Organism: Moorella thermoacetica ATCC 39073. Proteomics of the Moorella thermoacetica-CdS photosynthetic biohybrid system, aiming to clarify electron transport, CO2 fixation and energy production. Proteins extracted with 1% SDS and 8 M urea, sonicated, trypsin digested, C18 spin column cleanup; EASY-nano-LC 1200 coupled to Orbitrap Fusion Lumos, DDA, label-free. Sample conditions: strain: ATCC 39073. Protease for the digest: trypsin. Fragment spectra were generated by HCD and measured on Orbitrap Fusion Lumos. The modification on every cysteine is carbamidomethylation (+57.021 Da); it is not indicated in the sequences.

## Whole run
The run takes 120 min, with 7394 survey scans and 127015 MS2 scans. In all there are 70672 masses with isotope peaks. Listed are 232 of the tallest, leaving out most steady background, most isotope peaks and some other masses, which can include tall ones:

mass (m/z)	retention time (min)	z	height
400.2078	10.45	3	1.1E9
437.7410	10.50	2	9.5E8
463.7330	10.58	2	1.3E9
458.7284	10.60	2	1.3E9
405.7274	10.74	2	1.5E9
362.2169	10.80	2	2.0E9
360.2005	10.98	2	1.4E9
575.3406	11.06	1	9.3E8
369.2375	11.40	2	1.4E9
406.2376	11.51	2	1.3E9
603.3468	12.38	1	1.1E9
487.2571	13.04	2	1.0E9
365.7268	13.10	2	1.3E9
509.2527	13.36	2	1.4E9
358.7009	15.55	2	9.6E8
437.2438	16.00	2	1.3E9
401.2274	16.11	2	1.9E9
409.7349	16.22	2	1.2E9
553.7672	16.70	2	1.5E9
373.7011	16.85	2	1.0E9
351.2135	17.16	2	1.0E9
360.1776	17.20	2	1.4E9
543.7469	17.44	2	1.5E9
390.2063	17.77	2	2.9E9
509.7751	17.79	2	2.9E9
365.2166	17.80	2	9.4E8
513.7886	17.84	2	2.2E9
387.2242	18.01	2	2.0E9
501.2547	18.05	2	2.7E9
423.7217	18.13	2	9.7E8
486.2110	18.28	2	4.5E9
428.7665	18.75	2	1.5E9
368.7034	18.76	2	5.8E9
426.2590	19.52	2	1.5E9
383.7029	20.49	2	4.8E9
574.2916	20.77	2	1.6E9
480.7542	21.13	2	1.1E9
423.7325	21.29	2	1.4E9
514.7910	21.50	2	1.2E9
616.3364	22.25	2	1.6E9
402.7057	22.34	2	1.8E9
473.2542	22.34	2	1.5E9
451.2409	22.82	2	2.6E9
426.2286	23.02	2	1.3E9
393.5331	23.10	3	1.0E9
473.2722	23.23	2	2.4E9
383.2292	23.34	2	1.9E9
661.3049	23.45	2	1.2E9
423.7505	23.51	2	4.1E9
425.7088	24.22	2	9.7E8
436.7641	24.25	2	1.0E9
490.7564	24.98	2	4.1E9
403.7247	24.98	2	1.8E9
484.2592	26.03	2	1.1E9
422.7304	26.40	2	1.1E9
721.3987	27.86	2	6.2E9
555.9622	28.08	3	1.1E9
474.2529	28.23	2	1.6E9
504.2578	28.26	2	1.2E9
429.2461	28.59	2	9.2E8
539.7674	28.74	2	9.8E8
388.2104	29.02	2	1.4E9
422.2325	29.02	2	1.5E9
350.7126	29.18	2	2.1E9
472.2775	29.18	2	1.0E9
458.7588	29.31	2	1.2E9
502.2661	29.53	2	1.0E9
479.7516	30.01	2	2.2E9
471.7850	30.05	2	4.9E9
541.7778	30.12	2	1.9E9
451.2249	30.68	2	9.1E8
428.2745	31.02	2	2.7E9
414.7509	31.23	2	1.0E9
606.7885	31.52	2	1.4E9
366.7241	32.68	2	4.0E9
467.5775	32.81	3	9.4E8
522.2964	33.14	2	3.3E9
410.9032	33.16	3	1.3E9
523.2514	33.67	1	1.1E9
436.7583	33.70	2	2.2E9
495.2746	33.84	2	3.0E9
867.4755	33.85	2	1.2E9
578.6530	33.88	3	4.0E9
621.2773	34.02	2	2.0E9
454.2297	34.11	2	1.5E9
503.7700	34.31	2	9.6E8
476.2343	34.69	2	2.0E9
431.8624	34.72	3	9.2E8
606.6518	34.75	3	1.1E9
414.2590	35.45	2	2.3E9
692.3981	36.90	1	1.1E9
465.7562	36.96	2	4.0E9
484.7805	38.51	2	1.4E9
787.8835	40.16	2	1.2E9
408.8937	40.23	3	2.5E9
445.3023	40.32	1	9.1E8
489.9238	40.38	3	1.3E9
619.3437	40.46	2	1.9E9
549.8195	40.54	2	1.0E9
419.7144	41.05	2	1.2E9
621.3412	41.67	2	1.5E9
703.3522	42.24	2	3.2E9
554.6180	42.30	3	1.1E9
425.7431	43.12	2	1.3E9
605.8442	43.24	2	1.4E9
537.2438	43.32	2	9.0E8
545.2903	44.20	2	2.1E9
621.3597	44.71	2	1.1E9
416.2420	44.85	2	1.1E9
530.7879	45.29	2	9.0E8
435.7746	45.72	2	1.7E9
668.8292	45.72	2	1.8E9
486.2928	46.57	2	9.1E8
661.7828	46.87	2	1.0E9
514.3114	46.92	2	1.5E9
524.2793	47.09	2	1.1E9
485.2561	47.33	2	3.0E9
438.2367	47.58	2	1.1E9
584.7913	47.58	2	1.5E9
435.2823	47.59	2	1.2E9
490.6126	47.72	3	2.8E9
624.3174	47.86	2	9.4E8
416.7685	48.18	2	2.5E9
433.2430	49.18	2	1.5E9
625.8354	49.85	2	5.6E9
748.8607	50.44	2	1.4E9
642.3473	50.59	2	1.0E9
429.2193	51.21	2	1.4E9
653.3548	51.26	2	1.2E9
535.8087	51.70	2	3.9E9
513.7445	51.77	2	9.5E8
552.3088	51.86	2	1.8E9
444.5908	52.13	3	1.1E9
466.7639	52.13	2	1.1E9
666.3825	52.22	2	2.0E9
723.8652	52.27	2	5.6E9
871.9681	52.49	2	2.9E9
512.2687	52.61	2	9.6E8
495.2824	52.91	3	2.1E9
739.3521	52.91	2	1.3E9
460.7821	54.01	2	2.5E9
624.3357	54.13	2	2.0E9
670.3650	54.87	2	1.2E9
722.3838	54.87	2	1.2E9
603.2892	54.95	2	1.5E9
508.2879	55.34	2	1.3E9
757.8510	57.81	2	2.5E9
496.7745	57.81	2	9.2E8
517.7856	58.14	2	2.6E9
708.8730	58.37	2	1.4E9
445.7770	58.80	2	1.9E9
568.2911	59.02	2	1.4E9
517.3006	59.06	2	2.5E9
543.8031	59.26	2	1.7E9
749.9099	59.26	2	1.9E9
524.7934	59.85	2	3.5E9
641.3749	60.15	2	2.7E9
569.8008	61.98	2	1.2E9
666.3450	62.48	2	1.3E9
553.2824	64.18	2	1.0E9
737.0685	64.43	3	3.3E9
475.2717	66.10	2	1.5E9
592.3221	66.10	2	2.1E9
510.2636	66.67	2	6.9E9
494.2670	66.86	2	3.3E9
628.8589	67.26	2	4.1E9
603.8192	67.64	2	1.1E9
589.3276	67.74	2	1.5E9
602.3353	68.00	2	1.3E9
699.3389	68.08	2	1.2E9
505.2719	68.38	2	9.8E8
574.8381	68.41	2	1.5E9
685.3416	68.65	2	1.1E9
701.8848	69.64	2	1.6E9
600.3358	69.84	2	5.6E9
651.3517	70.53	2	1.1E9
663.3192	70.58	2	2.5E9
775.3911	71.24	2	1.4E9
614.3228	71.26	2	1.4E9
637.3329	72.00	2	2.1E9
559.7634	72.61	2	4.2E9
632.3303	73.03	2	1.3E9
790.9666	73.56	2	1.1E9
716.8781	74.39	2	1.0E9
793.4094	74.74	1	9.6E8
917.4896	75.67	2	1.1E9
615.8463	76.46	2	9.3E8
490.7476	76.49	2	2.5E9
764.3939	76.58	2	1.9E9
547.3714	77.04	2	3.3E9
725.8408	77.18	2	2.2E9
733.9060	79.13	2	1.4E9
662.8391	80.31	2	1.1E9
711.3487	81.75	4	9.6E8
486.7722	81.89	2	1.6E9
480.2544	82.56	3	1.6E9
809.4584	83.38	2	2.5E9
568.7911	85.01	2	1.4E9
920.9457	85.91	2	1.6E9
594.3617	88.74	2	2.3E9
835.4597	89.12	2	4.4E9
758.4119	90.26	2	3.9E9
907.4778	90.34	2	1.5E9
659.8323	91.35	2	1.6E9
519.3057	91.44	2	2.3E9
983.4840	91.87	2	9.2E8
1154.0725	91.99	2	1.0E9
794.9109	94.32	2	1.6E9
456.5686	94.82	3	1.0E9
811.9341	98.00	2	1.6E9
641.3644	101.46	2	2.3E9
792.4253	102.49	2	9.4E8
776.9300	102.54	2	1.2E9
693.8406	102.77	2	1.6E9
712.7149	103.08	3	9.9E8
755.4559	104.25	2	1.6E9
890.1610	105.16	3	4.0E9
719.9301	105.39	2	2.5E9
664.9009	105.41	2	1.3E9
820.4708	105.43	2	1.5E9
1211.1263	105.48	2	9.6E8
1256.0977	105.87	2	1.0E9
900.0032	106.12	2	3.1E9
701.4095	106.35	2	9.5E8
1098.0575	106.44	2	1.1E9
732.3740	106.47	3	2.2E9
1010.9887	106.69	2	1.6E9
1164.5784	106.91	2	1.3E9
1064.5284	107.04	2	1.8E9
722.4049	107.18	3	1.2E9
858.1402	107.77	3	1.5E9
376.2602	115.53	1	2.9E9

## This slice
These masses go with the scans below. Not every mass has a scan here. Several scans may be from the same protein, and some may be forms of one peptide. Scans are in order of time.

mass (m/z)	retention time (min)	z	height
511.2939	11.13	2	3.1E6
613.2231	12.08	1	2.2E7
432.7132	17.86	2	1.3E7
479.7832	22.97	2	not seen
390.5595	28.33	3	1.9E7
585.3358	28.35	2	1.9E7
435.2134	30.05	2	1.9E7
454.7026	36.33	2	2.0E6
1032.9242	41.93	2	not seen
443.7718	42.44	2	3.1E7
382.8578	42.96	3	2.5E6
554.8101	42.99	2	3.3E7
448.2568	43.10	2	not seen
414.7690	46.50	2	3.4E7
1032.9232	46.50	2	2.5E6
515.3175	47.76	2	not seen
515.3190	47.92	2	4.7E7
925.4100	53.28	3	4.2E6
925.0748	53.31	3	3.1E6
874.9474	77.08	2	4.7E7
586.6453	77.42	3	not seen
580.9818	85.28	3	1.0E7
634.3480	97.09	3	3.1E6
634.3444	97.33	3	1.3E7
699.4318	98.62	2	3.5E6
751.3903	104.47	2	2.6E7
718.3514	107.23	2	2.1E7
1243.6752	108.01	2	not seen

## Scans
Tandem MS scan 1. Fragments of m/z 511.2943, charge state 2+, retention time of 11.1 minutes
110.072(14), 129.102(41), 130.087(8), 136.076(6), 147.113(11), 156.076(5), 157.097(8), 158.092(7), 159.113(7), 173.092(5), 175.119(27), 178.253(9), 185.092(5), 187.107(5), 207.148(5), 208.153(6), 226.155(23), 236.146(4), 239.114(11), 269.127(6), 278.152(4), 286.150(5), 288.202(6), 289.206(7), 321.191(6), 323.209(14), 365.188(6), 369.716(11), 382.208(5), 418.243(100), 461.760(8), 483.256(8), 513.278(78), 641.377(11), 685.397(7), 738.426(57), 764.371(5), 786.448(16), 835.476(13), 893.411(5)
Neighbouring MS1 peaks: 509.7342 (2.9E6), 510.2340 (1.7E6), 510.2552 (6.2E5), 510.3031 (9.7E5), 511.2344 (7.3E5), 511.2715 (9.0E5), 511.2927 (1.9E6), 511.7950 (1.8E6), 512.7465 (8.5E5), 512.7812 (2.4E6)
Matched peaks: y1 +R 175.119; y5 513.278; y6 +K 641.377; y6++ 321.191; y7 +P 738.426; y7++ 369.716; y8 +P 835.476; y8++ 418.243; y9++ +S 461.760; b2 +VS 187.107; y1-NH3 158.092; a2 159.113; SP-CO internal 157.097; SP internal 185.092; PK internal 226.155; PPK internal 323.209
Candidate peptides:
  VSPPKPSPGR (almost certain, 99%)
From: ATPases involved in chromosome partitioning-like protein (Moth_0330, Q2RLM5)

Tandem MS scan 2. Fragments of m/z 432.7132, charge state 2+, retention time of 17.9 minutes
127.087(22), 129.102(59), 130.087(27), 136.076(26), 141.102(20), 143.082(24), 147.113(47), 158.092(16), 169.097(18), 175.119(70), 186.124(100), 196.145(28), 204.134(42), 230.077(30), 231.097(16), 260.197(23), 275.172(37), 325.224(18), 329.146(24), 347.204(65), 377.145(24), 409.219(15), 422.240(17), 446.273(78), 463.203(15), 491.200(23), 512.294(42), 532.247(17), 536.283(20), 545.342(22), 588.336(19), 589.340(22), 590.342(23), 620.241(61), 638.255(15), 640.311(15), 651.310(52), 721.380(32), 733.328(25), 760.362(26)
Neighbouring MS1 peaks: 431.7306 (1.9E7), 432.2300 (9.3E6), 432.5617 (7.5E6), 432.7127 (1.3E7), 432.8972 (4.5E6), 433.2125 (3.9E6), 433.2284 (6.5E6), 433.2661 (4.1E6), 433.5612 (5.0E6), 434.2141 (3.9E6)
Matched peaks: y1 +K 147.113; y2 +G 204.134; y3 +A 275.172; y4 +F 422.240; y5 +N 536.283; y6 +D 651.310; b3 +NVD 329.146; y1-H2O 129.102; y1-NH3 130.087; a2 186.124; DNF internal 377.145
Candidate peptides:
  NVDNFAGK (almost certain, 99%)
From: ATPases involved in chromosome partitioning-like protein (Moth_0330, Q2RLM5)

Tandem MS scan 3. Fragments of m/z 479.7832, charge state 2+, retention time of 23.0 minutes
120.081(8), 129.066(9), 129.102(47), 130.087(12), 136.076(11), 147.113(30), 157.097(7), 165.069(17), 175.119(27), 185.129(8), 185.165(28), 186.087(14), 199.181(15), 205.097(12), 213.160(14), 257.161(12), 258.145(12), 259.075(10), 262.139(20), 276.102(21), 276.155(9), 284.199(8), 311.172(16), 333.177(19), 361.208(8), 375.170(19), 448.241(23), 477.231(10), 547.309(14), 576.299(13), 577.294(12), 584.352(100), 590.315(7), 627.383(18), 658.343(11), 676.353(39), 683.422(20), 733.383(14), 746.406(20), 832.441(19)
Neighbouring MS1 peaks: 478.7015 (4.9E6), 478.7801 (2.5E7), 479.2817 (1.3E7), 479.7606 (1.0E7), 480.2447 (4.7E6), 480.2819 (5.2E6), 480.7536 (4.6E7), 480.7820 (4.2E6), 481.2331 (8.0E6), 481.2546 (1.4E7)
Matched peaks: y1 +K 147.113; y4 +DQS 477.231; y5 +V 576.299; y7 +AV 746.406; b2 +VL 213.160; b3 +A 284.199; y1-H2O 129.102; y1-NH3 130.087; y6-NH3 658.343; a2 185.165
Candidate peptides:
  VLAVVDQSK (highly likely, 95%)
From: ATPases involved in chromosome partitioning-like protein (Moth_0330, Q2RLM5)
Probable second peptide in the scan: GAGVEVSVDK [z=2] - b2 129.066; b3 186.087; y2 262.139; y3 361.208; y4 448.241; y5 547.309; y6 676.353; y8 832.441

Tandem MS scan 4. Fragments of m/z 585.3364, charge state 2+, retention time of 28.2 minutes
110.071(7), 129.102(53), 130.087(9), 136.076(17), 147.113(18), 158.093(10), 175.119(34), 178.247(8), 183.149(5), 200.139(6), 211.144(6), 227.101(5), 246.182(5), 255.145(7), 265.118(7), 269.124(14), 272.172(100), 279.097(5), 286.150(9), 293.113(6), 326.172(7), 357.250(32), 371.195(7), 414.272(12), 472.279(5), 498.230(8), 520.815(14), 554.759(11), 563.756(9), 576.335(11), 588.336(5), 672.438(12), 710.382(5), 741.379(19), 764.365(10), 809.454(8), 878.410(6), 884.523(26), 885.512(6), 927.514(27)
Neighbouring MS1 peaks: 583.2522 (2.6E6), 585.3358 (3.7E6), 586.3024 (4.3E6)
Matched peaks: y1 +R 175.119; y6 672.438; y8 +PD 884.523; y9++ +R 520.815; b2 +ER 286.150; b4 +PD 498.230; b6 +VL 710.382; b7 +V 809.454; y1-NH3 158.093; b2-NH3 269.124; p-H2O++ 576.335
Candidate peptides:
  ERPDVLVVSR (almost certain, 99%)
From: ATPases involved in chromosome partitioning-like protein (Moth_0330, Q2RLM5)

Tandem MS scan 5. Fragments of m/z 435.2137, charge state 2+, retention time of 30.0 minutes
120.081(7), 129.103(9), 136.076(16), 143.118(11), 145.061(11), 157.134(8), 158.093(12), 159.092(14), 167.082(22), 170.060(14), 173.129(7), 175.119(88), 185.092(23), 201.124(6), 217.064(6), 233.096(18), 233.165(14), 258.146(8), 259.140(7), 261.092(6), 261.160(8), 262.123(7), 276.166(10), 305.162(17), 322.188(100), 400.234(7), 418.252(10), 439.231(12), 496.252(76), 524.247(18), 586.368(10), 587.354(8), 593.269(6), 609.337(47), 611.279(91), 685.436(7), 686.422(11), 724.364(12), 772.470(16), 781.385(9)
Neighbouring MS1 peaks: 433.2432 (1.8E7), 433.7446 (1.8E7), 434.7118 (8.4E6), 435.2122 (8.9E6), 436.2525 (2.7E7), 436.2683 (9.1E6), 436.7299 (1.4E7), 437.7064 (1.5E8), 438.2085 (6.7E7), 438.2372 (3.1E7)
Matched peaks: y1 +R 175.119; y2 +T 276.166; y3 +Y 439.231; y4 +G 496.252; y5 +L 609.337; b2 +EM 261.092; y1-NH3 158.093; y2-NH3 259.140; a2 233.096; imm Y 136.076
Candidate peptides:
  EMLGYTR (almost certain, 99%)
From: ATPases involved in chromosome partitioning-like protein (Moth_0330, Q2RLM5)

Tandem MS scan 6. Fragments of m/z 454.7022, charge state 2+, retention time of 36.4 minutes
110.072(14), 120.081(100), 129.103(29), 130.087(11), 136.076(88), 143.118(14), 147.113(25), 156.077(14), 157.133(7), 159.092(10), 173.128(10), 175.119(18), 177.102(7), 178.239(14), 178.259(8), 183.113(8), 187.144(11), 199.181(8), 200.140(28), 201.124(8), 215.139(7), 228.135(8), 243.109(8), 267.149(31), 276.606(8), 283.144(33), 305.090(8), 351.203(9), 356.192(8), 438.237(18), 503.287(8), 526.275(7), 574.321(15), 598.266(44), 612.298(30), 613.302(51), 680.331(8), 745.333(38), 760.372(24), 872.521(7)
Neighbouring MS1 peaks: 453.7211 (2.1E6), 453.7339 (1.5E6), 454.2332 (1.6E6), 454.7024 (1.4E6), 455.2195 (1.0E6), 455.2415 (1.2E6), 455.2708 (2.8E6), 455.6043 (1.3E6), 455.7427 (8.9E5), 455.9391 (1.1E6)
Matched peaks: y1 +K 147.113; y3 +GF 351.203; y4 +S 438.237; y5 +C 598.266; y6 +F 745.333; y1-H2O 129.103; y1-NH3 130.087; a2 283.144; CSG internal 305.090; imm F 120.081; imm Y 136.076
Candidate peptides:
  YFCSGFK (almost certain, 99%)
From: ATPases involved in chromosome partitioning-like protein (Moth_0330, Q2RLM5)

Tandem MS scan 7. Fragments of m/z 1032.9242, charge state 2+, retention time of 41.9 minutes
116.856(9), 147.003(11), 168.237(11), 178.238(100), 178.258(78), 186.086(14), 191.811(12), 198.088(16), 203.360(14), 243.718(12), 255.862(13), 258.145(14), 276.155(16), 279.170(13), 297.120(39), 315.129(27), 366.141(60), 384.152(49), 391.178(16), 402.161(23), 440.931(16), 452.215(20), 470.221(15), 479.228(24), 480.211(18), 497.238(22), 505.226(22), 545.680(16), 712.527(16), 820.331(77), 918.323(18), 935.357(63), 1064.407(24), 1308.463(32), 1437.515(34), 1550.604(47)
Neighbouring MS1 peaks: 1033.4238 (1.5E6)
Matched peaks: y2 +EK 276.155; y3 +D 391.178; y4 +N 505.226; y7 +GEE 820.331; y8 +D 935.357; y9 +E 1064.407; y11 +DE 1308.463; y12 +E 1437.515; y13 +L 1550.604; b3 +EGQ 315.129; b4 +S 402.161; y2-H2O 258.145; y8-NH3 918.323; b3-H2O 297.120; b4-H2O 384.152; b5-H2O 497.238; GQ internal 186.086
Candidate peptides:
  EGQSILEDEEDGEENDEK (almost certain, 99%)
From: ATPases involved in chromosome partitioning-like protein (Moth_0330, Q2RLM5)

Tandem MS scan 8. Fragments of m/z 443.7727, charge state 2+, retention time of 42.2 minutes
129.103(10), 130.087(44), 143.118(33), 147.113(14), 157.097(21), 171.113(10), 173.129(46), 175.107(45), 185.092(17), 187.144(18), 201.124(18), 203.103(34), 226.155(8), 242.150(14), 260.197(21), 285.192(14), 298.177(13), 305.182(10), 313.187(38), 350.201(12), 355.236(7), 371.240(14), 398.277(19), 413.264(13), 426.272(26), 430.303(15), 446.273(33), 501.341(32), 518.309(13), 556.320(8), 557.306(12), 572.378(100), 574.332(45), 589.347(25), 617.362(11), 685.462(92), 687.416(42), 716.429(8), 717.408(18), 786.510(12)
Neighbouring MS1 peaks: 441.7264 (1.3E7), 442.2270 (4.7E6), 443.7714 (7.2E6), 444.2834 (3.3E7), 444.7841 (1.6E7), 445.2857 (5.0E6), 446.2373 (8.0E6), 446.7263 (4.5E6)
Matched peaks: y1 +K 147.113; y3 +TG 305.182; y6 +NVV 617.362; y7 +V 716.429; b2 +GL 171.113; y1-H2O 129.103; y1-NH3 130.087; a2 143.118
Candidate peptides:
  GLVNVVTGK (highly likely, 90%)
From: ATPases involved in chromosome partitioning-like protein (Moth_0330, Q2RLM5)
Probable second peptide in the scan: TTIAAGLIK [z=2] - b2 203.103; y2 260.197; y4 430.303; y5 501.341; y6 572.378; y7 685.462; y8 786.510

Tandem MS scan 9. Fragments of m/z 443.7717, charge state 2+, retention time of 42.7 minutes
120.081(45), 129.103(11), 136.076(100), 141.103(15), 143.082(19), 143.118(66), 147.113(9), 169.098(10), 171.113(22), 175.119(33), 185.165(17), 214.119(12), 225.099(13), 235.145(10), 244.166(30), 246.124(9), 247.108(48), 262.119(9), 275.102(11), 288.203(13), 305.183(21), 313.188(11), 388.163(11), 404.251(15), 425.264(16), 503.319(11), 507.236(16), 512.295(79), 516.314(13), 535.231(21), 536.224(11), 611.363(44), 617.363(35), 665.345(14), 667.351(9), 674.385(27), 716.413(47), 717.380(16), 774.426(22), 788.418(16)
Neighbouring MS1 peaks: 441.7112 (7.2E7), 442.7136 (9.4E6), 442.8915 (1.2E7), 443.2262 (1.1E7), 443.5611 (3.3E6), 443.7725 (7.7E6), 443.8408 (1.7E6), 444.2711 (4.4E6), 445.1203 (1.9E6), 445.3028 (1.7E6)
The same precursor as scan 8 and at about the same time. Recurring here: scan 8's b2, y1, y3 and y6.
Matched peaks: y1 +K 147.113; y3 +TG 305.183; y4 +V 404.251; y5 +V 503.319; y6 +N 617.363; b2 +GL 171.113; y1-H2O 129.103; a2 143.118
Candidate peptides:
  GLVNVVTGK (almost certain, 99%)
From: ATPases involved in chromosome partitioning-like protein (Moth_0330, Q2RLM5)
Probable second peptide in the scan: QYGGFYVSHIR [z=3] - y1 175.119; y2 288.203; y3 425.264; y4 512.295; y5 611.363; y6 774.426

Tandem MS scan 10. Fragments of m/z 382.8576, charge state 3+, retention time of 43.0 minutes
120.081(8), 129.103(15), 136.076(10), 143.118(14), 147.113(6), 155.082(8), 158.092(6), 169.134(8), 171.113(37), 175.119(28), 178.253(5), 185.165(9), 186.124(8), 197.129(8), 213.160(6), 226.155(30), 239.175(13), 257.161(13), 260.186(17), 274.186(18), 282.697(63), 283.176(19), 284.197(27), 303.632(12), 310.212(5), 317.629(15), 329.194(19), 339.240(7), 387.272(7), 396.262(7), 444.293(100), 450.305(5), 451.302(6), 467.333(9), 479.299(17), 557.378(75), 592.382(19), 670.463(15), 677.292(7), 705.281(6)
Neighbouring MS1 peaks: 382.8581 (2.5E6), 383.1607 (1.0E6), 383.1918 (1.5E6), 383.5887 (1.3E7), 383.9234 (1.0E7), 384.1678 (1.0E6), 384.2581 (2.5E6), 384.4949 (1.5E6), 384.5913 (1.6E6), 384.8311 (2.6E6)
Matched peaks: y1 +R 175.119; y3 +PG 329.194; y5++ +AL 257.161; b7 705.281; y1-NH3 158.092; a2 186.124; a3 283.176; a7 677.292
Candidate peptides:
  NVPGVEALPGR plus a calcium ion in place of two protons (+37.947 Da), site not determined (less likely, 35%)
From: ATPases involved in chromosome partitioning-like protein (Moth_0330, Q2RLM5), if the peptide is right

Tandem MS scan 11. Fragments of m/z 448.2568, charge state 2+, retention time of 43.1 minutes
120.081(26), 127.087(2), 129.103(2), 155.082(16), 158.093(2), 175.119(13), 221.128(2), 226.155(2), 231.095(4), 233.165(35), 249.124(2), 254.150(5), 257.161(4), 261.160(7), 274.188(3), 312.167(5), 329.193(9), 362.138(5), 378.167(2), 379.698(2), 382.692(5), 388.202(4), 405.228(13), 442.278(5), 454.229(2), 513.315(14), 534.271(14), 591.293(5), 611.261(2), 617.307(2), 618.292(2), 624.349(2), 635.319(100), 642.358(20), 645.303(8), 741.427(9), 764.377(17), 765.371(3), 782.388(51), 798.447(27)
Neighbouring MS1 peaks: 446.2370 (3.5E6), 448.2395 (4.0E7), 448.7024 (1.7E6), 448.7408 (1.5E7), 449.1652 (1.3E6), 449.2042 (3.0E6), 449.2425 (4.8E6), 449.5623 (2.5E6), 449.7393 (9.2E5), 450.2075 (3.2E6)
Matched peaks: y1 +R 175.119; y3 +PG 329.193; y4 +L 442.278; y5 +A 513.315; y5++ 257.161; y6 +E 642.358; y7 +V 741.427; y8 +G 798.447; b2 +PG 155.082; b3 +V 254.150; b5 +EA 454.229; y1-NH3 158.093; y3-NH3 312.167; y6-H2O 624.349; a2 127.087; a3 226.155
Candidate peptides:
  PGVEALPGR (highly likely, 90%)
From: ATPases involved in chromosome partitioning-like protein (Moth_0330, Q2RLM5)

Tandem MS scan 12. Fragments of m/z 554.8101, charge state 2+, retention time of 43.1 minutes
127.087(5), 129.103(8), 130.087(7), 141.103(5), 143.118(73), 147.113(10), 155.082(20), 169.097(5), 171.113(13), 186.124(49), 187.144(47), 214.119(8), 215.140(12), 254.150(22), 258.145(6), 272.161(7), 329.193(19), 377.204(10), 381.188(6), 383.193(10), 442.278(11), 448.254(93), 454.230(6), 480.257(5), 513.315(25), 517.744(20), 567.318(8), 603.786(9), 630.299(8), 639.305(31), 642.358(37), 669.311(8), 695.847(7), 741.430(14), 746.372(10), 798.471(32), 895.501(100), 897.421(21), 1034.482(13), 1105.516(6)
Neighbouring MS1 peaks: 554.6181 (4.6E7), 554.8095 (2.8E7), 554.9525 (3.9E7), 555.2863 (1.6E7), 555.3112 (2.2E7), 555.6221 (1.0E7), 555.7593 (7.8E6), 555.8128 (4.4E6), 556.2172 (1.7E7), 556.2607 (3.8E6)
Compared with scan 11, this peptide measures about 213.11 Da heavier. Shared peaks include scan 11's y3, y4, y5, y6 and y7.
Matched peaks: y3 +PGR 329.193; y4 +L 442.278; y5 +A 513.315; y6 +E 642.358; y7 +V 741.430; y9 +PG 895.501; y9++ 448.254; b2 +NV 214.119; a2 186.124; PG-CO internal 127.087; PG internal 155.082; VPG internal 254.150; PGVE internal 383.193; PGVEA internal 454.230; PGVEAL internal 567.318
Candidate peptides:
  NVPGVEALPGR (almost certain, 99%)
From: ATPases involved in chromosome partitioning-like protein (Moth_0330, Q2RLM5)
Probable second peptide in the scan: GITIATAHVEYETEK [z=3] - y1 147.113; b2 171.113; b3 272.161; y3 377.204; y5 669.311; y7 897.421; y8 1034.482; y9 1105.516

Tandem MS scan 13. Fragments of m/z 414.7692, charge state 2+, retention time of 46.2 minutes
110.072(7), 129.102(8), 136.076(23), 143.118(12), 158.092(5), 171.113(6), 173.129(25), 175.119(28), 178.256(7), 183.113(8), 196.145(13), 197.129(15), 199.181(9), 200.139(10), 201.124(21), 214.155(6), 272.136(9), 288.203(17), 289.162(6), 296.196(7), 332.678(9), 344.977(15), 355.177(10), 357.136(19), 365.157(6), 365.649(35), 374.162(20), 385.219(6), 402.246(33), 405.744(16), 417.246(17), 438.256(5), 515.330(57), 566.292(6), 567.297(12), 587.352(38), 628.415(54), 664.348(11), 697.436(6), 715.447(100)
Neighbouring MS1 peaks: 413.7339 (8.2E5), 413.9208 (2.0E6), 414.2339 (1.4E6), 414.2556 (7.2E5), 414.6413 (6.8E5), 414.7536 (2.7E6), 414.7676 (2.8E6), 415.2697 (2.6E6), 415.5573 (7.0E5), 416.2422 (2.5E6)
Matched peaks: y1 +R 175.119; y2 +N 289.162; y3 +L 402.246; y4 +I 515.330; y5 +I 628.415; y6 +S 715.447; b2 +IS 201.124; y1-NH3 158.092; y2-NH3 272.136; y3-NH3 385.219; y6-H2O 697.436; b2-H2O 183.113; b3-H2O 296.196; a2 173.129
Candidate peptides:
  ISIILNR (highly likely, 95%)
From: ATPases involved in chromosome partitioning-like protein (Moth_0330, Q2RLM5)

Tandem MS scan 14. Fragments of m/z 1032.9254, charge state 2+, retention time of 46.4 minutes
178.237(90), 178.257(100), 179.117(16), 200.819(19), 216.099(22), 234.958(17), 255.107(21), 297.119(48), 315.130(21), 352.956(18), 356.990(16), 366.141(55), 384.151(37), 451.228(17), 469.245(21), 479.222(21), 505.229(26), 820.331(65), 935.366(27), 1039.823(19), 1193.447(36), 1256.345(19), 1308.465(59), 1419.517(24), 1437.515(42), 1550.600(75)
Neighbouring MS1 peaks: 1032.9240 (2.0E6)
Same precursor as scan 7, but 5 min later. The peaks in common include scan 7's b3, y4, y7, y8, y11, y12 and y13.
Matched peaks: y4 505.229; y7 +GEE 820.331; y8 +D 935.366; y10 +EE 1193.447; y11 +D 1308.465; y12 +E 1437.515; y13 +L 1550.600; b3 +EGQ 315.130; y12-H2O 1419.517; b3-H2O 297.119; b4-H2O 384.151; QS internal 216.099
Candidate peptides:
  EGQSILEDEEDGEENDEK (highly likely, 90%)
From: ATPases involved in chromosome partitioning-like protein (Moth_0330, Q2RLM5)

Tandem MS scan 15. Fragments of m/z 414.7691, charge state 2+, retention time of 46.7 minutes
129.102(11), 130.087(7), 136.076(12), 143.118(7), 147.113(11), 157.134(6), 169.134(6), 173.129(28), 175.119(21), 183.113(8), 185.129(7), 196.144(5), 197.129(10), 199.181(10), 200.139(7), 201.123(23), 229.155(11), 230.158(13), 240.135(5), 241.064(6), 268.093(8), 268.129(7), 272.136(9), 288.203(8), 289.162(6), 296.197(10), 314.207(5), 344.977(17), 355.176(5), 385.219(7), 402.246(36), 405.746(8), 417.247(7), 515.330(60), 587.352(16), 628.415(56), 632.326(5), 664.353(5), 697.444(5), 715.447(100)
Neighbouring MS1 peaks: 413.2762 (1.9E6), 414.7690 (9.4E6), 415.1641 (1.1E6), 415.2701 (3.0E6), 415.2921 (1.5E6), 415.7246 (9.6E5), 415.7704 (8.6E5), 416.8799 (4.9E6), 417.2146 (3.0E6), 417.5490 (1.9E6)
Same precursor as scan 13 and at about the same time. The peaks in common include that scan's b2, y1, y2, y3, y4, y5 and y6.
Matched peaks: y1 +R 175.119; y2 +N 289.162; y3 +L 402.246; y4 +I 515.330; y5 +I 628.415; y6 +S 715.447; b2 +IS 201.123; b3 +I 314.207; y2-NH3 272.136; y3-NH3 385.219; b2-H2O 183.113; b3-H2O 296.197; a2 173.129
Candidate peptides:
  ISIILNR (highly likely, 95%)
From: ATPases involved in chromosome partitioning-like protein (Moth_0330, Q2RLM5)

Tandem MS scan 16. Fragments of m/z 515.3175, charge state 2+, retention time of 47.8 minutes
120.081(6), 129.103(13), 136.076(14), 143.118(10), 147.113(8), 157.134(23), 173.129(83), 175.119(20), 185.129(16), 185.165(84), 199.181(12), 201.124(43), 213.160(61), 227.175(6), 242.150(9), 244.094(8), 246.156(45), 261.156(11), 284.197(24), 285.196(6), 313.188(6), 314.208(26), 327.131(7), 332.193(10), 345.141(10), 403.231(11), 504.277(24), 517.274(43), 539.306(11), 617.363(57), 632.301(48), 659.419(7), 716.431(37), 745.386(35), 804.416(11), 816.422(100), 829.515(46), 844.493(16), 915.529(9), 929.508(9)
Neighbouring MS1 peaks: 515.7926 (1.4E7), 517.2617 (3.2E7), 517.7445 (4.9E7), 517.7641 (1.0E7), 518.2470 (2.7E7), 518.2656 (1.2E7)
Matched peaks: y1 +K 147.113; y2 +N 261.156; y3 +A 332.193; y4 +A 403.231; y5 +T 504.277; y6 +L 617.363; y7 +V 716.431; y8 +L 829.515; b2 +SI 201.124; b3 +L 314.208; y1-H2O 129.103; a2 173.129
Candidate peptides:
  SILVLTAANK (almost certain, 99%)
From: ATPases involved in chromosome partitioning-like protein (Moth_0330, Q2RLM5)
Probable second peptide in the scan: VLALDGVDAR [z=2] - y1 175.119; b2 213.160; y2 246.156; b3 284.197; y5 517.274; y6 632.301; y7 745.386; y8 816.422; y9 929.508

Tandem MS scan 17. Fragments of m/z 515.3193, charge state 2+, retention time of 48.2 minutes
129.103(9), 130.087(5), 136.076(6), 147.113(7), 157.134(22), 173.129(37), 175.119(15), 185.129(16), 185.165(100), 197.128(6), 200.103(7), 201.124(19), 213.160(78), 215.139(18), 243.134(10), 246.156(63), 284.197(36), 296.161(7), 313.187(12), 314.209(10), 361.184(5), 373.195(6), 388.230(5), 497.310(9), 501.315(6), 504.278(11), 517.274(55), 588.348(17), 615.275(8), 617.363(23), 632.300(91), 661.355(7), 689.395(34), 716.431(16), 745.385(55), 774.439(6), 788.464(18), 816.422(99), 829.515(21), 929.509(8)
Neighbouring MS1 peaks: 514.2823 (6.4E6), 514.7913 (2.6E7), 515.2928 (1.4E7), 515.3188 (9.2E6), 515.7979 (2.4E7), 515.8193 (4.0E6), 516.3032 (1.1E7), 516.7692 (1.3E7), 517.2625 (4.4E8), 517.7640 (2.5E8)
The same precursor as scan 16 and at about the same time. Shared peaks include scan 16's b2, b3, y1, y5, y6, y7 and y8.
Matched peaks: y1 +K 147.113; y5 504.278; y6 +L 617.363; y7 +V 716.431; y8 +L 829.515; b2 +SI 201.124; b3 +L 314.209; y1-H2O 129.103; y1-NH3 130.087; a2 173.129
Candidate peptides:
  SILVLTAANK (almost certain, 99%)
From: ATPases involved in chromosome partitioning-like protein (Moth_0330, Q2RLM5)
Probable second peptide in the scan: VLALDGVDAR [z=2] - y1 175.119; b2 213.160; y2 246.156; b3 284.197; y3 361.184; y5 517.274; y6 632.300; y7 745.385; y8 816.422; y9 929.509

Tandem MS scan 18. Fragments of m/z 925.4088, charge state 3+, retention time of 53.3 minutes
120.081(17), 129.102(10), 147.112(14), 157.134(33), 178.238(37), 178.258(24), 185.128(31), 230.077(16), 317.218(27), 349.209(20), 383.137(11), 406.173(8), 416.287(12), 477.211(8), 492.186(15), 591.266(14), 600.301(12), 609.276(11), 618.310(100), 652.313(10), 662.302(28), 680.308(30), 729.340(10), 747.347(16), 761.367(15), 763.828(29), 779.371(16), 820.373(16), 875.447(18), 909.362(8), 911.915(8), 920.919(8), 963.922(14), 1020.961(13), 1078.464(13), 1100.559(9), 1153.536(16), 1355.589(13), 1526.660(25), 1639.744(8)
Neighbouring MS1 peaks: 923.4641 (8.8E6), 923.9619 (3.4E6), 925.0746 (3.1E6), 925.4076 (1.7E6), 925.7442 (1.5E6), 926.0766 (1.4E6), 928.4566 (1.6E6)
Matched peaks: y1 +K 147.112; y3 +TT 349.209; y6 +PGD 618.310; y7 +E 747.347; y8 +K 875.447; y10 +YD 1153.536; y12 +SD 1355.589; y14 +GN 1526.660; y14++ 763.828; y15 +L 1639.744; y15++ 820.373; y18++ +SEA 963.922; y19++ +N 1020.961; b2 +IA 185.128; b21++ 1078.464; y1-H2O 129.102; y6-H2O 600.301; y7-H2O 729.340; y17-NH3++ 911.915; a2 157.134; DN internal 230.077; imm F 120.081
Candidate peptides:
  IAGN[+0.9840]GGFDNSEALGNSDYDKEPGDTTK as its M+1 isotope (highly likely, 90%)
From: ATPases involved in chromosome partitioning-like protein (Moth_0330, Q2RLM5)

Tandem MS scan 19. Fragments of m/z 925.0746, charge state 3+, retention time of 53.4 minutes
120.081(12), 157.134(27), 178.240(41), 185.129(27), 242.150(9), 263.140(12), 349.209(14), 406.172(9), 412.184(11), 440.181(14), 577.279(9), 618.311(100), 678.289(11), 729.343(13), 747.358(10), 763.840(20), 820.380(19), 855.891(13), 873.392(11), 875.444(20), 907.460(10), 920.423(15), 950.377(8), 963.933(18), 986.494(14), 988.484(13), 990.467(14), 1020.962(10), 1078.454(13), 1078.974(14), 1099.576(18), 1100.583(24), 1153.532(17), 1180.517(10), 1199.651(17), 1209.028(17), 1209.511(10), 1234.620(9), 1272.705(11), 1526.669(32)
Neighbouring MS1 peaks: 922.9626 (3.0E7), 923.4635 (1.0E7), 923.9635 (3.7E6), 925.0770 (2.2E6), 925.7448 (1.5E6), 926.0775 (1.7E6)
Matched peaks: y3 +TTK 349.209; y6 +PGD 618.311; y7 +E 747.358; y8 +K 875.444; y9 +D 990.467; y10 +Y 1153.532; y10++ 577.279; y12++ +SD 678.289; y14 +GN 1526.669; y14++ 763.840; y15++ +L 820.380; y16++ +A 855.891; y17++ +E 920.423; y18++ +S 963.933; y19++ +N 1020.962; y22++ +GFD 1180.517; y23++ +G 1209.028; b2 +IA 185.129; b3 +G 242.150; b21++ 1078.454; y7-H2O 729.343; a2 157.134; imm F 120.081
Candidate peptides:
  IAGN[+0.9840]GGFDNSEALGNSDYDKEPGDTTK (highly likely, 85%)
From: ATPases involved in chromosome partitioning-like protein (Moth_0330, Q2RLM5)

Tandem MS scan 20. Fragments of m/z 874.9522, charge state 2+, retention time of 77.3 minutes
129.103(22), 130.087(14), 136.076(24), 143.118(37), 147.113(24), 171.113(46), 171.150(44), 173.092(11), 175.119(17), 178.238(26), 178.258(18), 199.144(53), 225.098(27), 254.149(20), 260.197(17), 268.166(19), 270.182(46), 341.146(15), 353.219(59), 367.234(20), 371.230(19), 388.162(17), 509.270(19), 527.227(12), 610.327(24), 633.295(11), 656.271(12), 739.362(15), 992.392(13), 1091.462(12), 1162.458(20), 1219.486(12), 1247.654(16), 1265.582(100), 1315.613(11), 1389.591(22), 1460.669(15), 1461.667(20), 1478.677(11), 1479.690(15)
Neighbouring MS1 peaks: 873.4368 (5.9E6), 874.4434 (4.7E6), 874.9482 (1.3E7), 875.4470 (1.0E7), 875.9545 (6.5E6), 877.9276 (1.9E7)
Matched peaks: y1 +K 147.113; y4 +YAQ 509.270; y5 +T 610.327; y6 +E 739.362; y10 1265.582; y10++ 633.295; b2 +VV 199.144; b3 +A 270.182; b4 +T 371.230; y1-H2O 129.103; y1-NH3 130.087; b4-H2O 353.219; a2 171.150; VA-CO internal 143.118; VA internal 171.113; AT internal 173.092; PEN internal 341.146; PENW internal 527.227; PENWE internal 656.271; imm Y 136.076
Candidate peptides:
  VVATIPENWETYAQK (highly likely, 90%)
From: ATPases involved in chromosome partitioning-like protein (Moth_0330, Q2RLM5)

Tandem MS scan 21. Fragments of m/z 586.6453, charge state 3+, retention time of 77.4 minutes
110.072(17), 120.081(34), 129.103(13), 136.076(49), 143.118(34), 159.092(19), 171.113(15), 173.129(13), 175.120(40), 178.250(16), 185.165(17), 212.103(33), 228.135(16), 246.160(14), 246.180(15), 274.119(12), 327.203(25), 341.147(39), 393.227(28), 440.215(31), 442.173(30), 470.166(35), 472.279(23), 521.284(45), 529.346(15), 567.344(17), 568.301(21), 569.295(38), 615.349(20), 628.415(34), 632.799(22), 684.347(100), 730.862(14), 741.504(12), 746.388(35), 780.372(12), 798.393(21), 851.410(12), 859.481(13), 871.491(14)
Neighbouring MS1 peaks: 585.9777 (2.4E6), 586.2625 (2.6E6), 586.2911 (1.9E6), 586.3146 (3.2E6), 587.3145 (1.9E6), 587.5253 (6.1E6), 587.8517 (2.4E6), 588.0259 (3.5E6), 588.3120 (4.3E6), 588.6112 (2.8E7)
Matched peaks: y1 +R 175.120; y5 529.346; y6 +V 628.415; y7 +I 741.504; y11++ 567.344; imm H 110.072; imm F 120.081
Candidate peptides:
  MPTM[+15.9949]FPASHIVLLAGR as its M+1 isotope (about even, 55%)
  M[+15.9949]PTMFPASHIVLLAGR as its M+1 isotope (less likely, 15%)
The fragments leave the site open.
From: ATPases involved in chromosome partitioning-like protein (Moth_0330, Q2RLM5), if the peptide is right

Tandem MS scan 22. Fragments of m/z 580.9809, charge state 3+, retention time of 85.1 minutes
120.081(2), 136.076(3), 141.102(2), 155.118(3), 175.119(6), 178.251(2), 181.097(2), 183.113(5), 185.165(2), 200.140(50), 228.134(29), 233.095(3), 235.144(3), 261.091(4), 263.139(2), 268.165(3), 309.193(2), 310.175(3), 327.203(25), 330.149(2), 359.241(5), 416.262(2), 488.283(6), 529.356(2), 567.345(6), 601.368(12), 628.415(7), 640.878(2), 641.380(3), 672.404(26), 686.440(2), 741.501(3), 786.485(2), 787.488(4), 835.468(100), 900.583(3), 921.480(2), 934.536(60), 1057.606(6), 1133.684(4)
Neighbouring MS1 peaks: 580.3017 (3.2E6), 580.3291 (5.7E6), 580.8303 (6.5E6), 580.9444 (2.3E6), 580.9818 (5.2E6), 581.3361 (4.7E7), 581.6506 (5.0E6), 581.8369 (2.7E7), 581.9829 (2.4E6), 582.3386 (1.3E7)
Matched peaks: y1 +R 175.119; y4 +LAG 416.262; y6 +VL 628.415; y7 +I 741.501; y11 1133.684; y11++ 567.345; y12++ +F 640.878; b3 +MPT 330.149; imm F 120.081; y12++ isotope 641.380
Candidate peptides:
  MPTMFPASHIVLLAGR (highly likely, 90%)
From: ATPases involved in chromosome partitioning-like protein (Moth_0330, Q2RLM5)
Probable second peptide in the scan: NLVYALEAIR [z=2] - b2 228.134; b3 327.203; y3 359.241; y4 488.283; y5 601.368; y6 672.404; y7 835.468; y8 934.536

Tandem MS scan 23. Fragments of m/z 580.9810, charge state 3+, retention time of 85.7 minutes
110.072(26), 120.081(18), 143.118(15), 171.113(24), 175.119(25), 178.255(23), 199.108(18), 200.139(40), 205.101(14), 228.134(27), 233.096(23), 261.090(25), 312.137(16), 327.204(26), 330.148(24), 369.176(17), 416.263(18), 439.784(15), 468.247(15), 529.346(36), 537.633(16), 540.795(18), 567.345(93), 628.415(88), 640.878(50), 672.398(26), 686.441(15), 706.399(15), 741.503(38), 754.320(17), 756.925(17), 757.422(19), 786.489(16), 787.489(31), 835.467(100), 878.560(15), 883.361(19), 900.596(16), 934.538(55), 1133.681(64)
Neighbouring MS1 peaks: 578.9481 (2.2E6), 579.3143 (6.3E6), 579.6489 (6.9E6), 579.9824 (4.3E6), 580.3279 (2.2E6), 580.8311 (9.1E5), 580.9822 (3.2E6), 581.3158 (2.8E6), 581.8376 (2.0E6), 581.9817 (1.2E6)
Same precursor as scan 22. Recurring here: that scan's b3, y1, y4, y6, y7, y11, y11++ and y12++.
Matched peaks: y1 +R 175.119; y4 +LAG 416.263; y5 +L 529.346; y6 +V 628.415; y7 +I 741.503; y8 +H 878.560; y8++ 439.784; y11 +PAS 1133.681; y11++ 567.345; y12++ +F 640.878; y13++ +M 706.399; y14++ +T 756.925; b3 +MPT 330.148; b3-H2O 312.137; PT-CO internal 171.113; PT internal 199.108; TM-CO internal 205.101; TM internal 233.096; imm H 110.072; imm F 120.081; y14++ isotope 757.422
Candidate peptides:
  MPTMFPASHIVLLAGR (almost certain, 99%)
From: ATPases involved in chromosome partitioning-like protein (Moth_0330, Q2RLM5)

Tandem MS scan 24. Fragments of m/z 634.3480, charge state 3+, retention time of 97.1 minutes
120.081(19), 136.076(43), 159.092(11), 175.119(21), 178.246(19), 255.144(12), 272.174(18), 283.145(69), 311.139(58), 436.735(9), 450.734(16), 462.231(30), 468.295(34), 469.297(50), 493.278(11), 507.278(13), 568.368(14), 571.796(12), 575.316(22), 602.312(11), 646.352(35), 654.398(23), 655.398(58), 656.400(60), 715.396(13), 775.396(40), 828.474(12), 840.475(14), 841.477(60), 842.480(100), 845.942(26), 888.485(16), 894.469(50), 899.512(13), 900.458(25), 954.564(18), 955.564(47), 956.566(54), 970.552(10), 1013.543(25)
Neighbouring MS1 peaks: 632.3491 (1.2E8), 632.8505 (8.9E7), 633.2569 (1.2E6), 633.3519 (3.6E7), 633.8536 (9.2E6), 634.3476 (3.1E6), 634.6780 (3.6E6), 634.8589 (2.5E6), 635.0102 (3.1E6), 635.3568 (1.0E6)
Matched peaks: y1 +R 175.119; y4 +TAD 462.231; y5 +L 575.316; y6 +A 646.352; y7 +E 775.396; y8 +L 888.485; y15++ 845.942; y16++ +P 894.469; b8 900.458; b8++ 450.734; b9 +L 1013.543; b9++ 507.278; imm Y 136.076
Candidate peptides:
  LPGDRPYTLLEALTADR (highly likely, 90%)
From: ATPases involved in chromosome partitioning-like protein (Moth_0330, Q2RLM5)
Probable second peptide in the scan: LALAAILAMQPR [z=2] - y2 272.174; y5 602.312; y6 715.396; y7 828.474; y8 899.512; y9 970.552

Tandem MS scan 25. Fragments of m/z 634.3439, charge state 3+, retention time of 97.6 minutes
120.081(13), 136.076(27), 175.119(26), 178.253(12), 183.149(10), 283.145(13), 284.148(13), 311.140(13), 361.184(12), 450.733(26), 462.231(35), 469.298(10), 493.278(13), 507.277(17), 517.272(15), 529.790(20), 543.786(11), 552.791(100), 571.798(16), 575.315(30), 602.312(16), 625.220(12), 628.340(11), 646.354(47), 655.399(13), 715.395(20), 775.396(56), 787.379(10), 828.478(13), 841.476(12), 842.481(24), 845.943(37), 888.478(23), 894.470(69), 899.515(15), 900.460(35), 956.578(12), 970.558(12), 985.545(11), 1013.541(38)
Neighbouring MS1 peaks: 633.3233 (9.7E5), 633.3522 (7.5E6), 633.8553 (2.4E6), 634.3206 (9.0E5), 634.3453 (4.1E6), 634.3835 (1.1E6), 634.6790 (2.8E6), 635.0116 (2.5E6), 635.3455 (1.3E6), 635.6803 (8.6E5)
The same precursor as scan 24. Recurring here: scan 24's y1, y4, y5, y6, y7, y8, y15++ and y16++.
Matched peaks: y1 +R 175.119; y3 +AD 361.184; y4 +T 462.231; y5 +L 575.315; y6 +A 646.354; y7 +E 775.396; y8 +L 888.478; y15++ 845.943; y16++ +P 894.470; b8 900.460; b8++ 450.733; b9 +L 1013.541; b9++ 507.277; b11++ +LE 628.340; a2 183.149; a9 985.545; imm Y 136.076
Candidate peptides:
  LPGDRPYTLLEALTADR (almost certain, 99%)
From: ATPases involved in chromosome partitioning-like protein (Moth_0330, Q2RLM5)
Probable second peptide in the scan: LALAAILAMQPR [z=2] - y5 602.312; y6 715.395; y7 828.478; y8 899.515; y9 970.558

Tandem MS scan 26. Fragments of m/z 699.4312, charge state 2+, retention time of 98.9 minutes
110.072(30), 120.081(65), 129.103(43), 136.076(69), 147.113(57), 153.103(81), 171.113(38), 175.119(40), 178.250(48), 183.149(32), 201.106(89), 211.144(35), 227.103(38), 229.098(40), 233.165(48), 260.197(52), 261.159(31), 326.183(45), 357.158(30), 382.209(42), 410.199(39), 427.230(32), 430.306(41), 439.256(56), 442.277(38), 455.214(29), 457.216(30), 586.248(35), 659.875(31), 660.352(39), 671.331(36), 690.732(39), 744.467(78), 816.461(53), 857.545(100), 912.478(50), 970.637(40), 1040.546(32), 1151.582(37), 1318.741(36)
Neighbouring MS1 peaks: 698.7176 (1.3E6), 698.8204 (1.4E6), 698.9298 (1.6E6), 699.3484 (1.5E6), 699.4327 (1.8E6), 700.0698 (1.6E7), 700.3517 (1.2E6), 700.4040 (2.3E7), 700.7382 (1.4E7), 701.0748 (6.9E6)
Matched peaks: nothing assigned
Candidate peptides: unidentified

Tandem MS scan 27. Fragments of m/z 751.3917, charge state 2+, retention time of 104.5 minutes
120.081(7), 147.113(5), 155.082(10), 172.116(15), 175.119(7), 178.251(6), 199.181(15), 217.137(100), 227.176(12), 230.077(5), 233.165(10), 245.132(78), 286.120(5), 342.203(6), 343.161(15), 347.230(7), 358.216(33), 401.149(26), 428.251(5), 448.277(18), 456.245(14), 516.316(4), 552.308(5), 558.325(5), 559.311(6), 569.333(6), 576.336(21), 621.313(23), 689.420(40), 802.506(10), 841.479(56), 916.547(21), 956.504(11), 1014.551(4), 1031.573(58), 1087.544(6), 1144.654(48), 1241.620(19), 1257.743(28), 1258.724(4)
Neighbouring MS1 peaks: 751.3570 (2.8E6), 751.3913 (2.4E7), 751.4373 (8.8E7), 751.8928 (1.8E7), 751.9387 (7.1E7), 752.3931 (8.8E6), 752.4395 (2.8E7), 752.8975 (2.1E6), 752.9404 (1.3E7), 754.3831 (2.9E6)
Matched peaks: y1 +R 175.119; y4 +LLD 516.316; y7 +PVE 841.479; y8 +D 956.504; y9 +M 1087.544; y11 +PG 1241.620; y11++ 621.313; b3 +FLP 358.216; a2 233.165; PGM internal 286.120; VEL internal 342.203; PGMD internal 401.149; imm F 120.081
Candidate peptides:
  FLPGMDPVELLDR (almost certain, 99%)
From: ATPases involved in chromosome partitioning-like protein (Moth_0330, Q2RLM5)
Probable second peptide in the scan: MLLLDNIIQTTVK [z=2] - y1 147.113; b2 245.132; y3 347.230; y4 448.277; y5 576.336; y6 689.420; y7 802.506; y8 916.547; y9 1031.573; y10 1144.654; y11 1257.743

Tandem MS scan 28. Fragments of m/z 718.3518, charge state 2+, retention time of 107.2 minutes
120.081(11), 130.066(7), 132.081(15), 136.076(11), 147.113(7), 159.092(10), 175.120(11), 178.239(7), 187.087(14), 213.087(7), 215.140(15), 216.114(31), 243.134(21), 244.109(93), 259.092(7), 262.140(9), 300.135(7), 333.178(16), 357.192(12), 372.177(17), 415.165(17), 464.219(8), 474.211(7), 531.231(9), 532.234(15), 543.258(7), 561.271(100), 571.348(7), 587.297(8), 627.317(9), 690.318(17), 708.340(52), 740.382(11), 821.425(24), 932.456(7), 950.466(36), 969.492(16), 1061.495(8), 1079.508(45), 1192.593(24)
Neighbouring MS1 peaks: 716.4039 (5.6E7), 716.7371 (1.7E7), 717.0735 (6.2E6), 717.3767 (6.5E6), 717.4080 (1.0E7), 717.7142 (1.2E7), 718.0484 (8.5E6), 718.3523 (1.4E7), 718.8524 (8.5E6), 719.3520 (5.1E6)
Matched peaks: y1 +K 147.113; y2 +D 262.140; y3 +A 333.178; y4 +M 464.219; y5 +P 561.271; y6 +F 708.340; y7 +I 821.425; y8 +E 950.466; y9 +E 1079.508; y10 +L 1192.593; b2 +GW 244.109; b3 +L 357.192; y5-H2O 543.258; y8-H2O 932.456; y9-H2O 1061.495; a2 216.114; LE-CO internal 215.140; LE internal 243.134; EE internal 259.092; PMA internal 300.135; LEE internal 372.177; PMAD internal 415.165; imm F 120.081; imm W 159.092
Candidate peptides:
  GWLEEIFPMADK (almost certain, 99%)
From: ATPases involved in chromosome partitioning-like protein (Moth_0330, Q2RLM5)

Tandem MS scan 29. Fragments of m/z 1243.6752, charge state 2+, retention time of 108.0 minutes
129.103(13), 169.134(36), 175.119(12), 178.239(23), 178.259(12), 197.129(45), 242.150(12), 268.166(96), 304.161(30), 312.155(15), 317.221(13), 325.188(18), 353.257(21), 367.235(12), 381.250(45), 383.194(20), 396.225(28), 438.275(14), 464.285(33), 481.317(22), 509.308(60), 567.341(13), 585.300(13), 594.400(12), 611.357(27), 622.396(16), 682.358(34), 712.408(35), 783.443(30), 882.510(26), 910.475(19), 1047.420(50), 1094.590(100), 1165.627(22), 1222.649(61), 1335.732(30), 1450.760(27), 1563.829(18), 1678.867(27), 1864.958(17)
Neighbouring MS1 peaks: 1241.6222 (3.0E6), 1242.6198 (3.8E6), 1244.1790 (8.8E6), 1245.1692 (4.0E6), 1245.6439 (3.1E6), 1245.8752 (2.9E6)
Matched peaks: y3 +GIK 317.221; y4 +F 464.285; y5 +F 611.357; y6 +T 712.408; y7 +A 783.443; y8 +V 882.510; y10 +PD 1094.590; y11 +A 1165.627; y12 +G 1222.649; y13 +L 1335.732; y14 +D 1450.760; y15 +L 1563.829; y16 +D 1678.867; y17 +W 1864.958; b3 +AGI 242.150; b5 +PV 438.275; b6 +A 509.308; b7 +L 622.396; y1-H2O 129.103; a6 481.317; a7 594.400; PV-CO internal 169.134; PV internal 197.129; GIP internal 268.166; PDV internal 312.155; GIPV internal 367.235; IPVA internal 381.250; APDV internal 383.194; PVALWD internal 682.358
Candidate peptides:
  AGIPVALWDLDLGAPDVATFFGIK (almost certain, 99%)
From: ATPases involved in chromosome partitioning-like protein (Moth_0330, Q2RLM5)

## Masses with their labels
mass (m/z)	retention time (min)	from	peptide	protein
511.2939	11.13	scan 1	VSPPKPSPGR	ATPases involved in chromosome partitioning-like protein (Q2RLM5)
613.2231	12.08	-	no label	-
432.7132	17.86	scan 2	NVDNFAGK	ATPases involved in chromosome partitioning-like protein (Q2RLM5)
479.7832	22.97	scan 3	VLAVVDQSK	ATPases involved in chromosome partitioning-like protein (Q2RLM5)
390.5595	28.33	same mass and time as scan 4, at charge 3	ERPDVLVVSR	ATPases involved in chromosome partitioning-like protein (Q2RLM5)
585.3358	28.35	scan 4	ERPDVLVVSR	ATPases involved in chromosome partitioning-like protein (Q2RLM5)
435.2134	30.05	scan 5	EMLGYTR	ATPases involved in chromosome partitioning-like protein (Q2RLM5)
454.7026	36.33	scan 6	YFCSGFK	ATPases involved in chromosome partitioning-like protein (Q2RLM5)
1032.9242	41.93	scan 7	EGQSILEDEEDGEENDEK	ATPases involved in chromosome partitioning-like protein (Q2RLM5)
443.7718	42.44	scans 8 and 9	GLVNVVTGK	ATPases involved in chromosome partitioning-like protein (Q2RLM5)
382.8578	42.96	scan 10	NVPGVEALPGR + a calcium ion in place of two protons (+37.947 Da) (site open) (only a guess)	ATPases involved in chromosome partitioning-like protein (Q2RLM5), if the peptide is right
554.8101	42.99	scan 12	NVPGVEALPGR	ATPases involved in chromosome partitioning-like protein (Q2RLM5)
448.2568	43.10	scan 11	PGVEALPGR	ATPases involved in chromosome partitioning-like protein (Q2RLM5)
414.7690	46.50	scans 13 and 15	ISIILNR	ATPases involved in chromosome partitioning-like protein (Q2RLM5)
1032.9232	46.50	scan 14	EGQSILEDEEDGEENDEK	ATPases involved in chromosome partitioning-like protein (Q2RLM5)
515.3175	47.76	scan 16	SILVLTAANK	ATPases involved in chromosome partitioning-like protein (Q2RLM5)
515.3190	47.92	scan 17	SILVLTAANK	ATPases involved in chromosome partitioning-like protein (Q2RLM5)
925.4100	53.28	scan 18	IAGN[+0.9840]GGFDNSEALGNSDYDKEPGDTTK as its M+1 isotope	ATPases involved in chromosome partitioning-like protein (Q2RLM5)
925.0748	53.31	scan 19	IAGN[+0.9840]GGFDNSEALGNSDYDKEPGDTTK	ATPases involved in chromosome partitioning-like protein (Q2RLM5)
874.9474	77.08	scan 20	VVATIPENWETYAQK	ATPases involved in chromosome partitioning-like protein (Q2RLM5)
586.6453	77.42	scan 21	MPTM[+15.9949]FPASHIVLLAGR as its M+1 isotope (uncertain)	ATPases involved in chromosome partitioning-like protein (Q2RLM5), if the peptide is right
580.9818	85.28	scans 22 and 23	MPTMFPASHIVLLAGR	ATPases involved in chromosome partitioning-like protein (Q2RLM5)
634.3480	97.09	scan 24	LPGDRPYTLLEALTADR	ATPases involved in chromosome partitioning-like protein (Q2RLM5)
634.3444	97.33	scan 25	LPGDRPYTLLEALTADR	ATPases involved in chromosome partitioning-like protein (Q2RLM5)
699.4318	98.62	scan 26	no label	-
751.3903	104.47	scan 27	FLPGMDPVELLDR	ATPases involved in chromosome partitioning-like protein (Q2RLM5)
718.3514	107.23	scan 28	GWLEEIFPMADK	ATPases involved in chromosome partitioning-like protein (Q2RLM5)
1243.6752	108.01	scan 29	AGIPVALWDLDLGAPDVATFFGIK	ATPases involved in chromosome partitioning-like protein (Q2RLM5)

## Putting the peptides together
- Scans 1, 2, 3, 4, 5, 6, 7, 8, 9, 11, 12, 13, 14, 15, 16, 17, 18, 19, 20, 22, 23, 24, 25, 27, 28 and 29: 19 peptides of ATPases involved in chromosome partitioning-like protein (Moth_0330, Q2RLM5). These scans cover residues 38-83, 99-169, 235-244, 262-269, 272-281, 300-334, 397-417, 440-446, 460-466 and 477-491 of its 539 residues. Scans 10 and 21 may belong here too.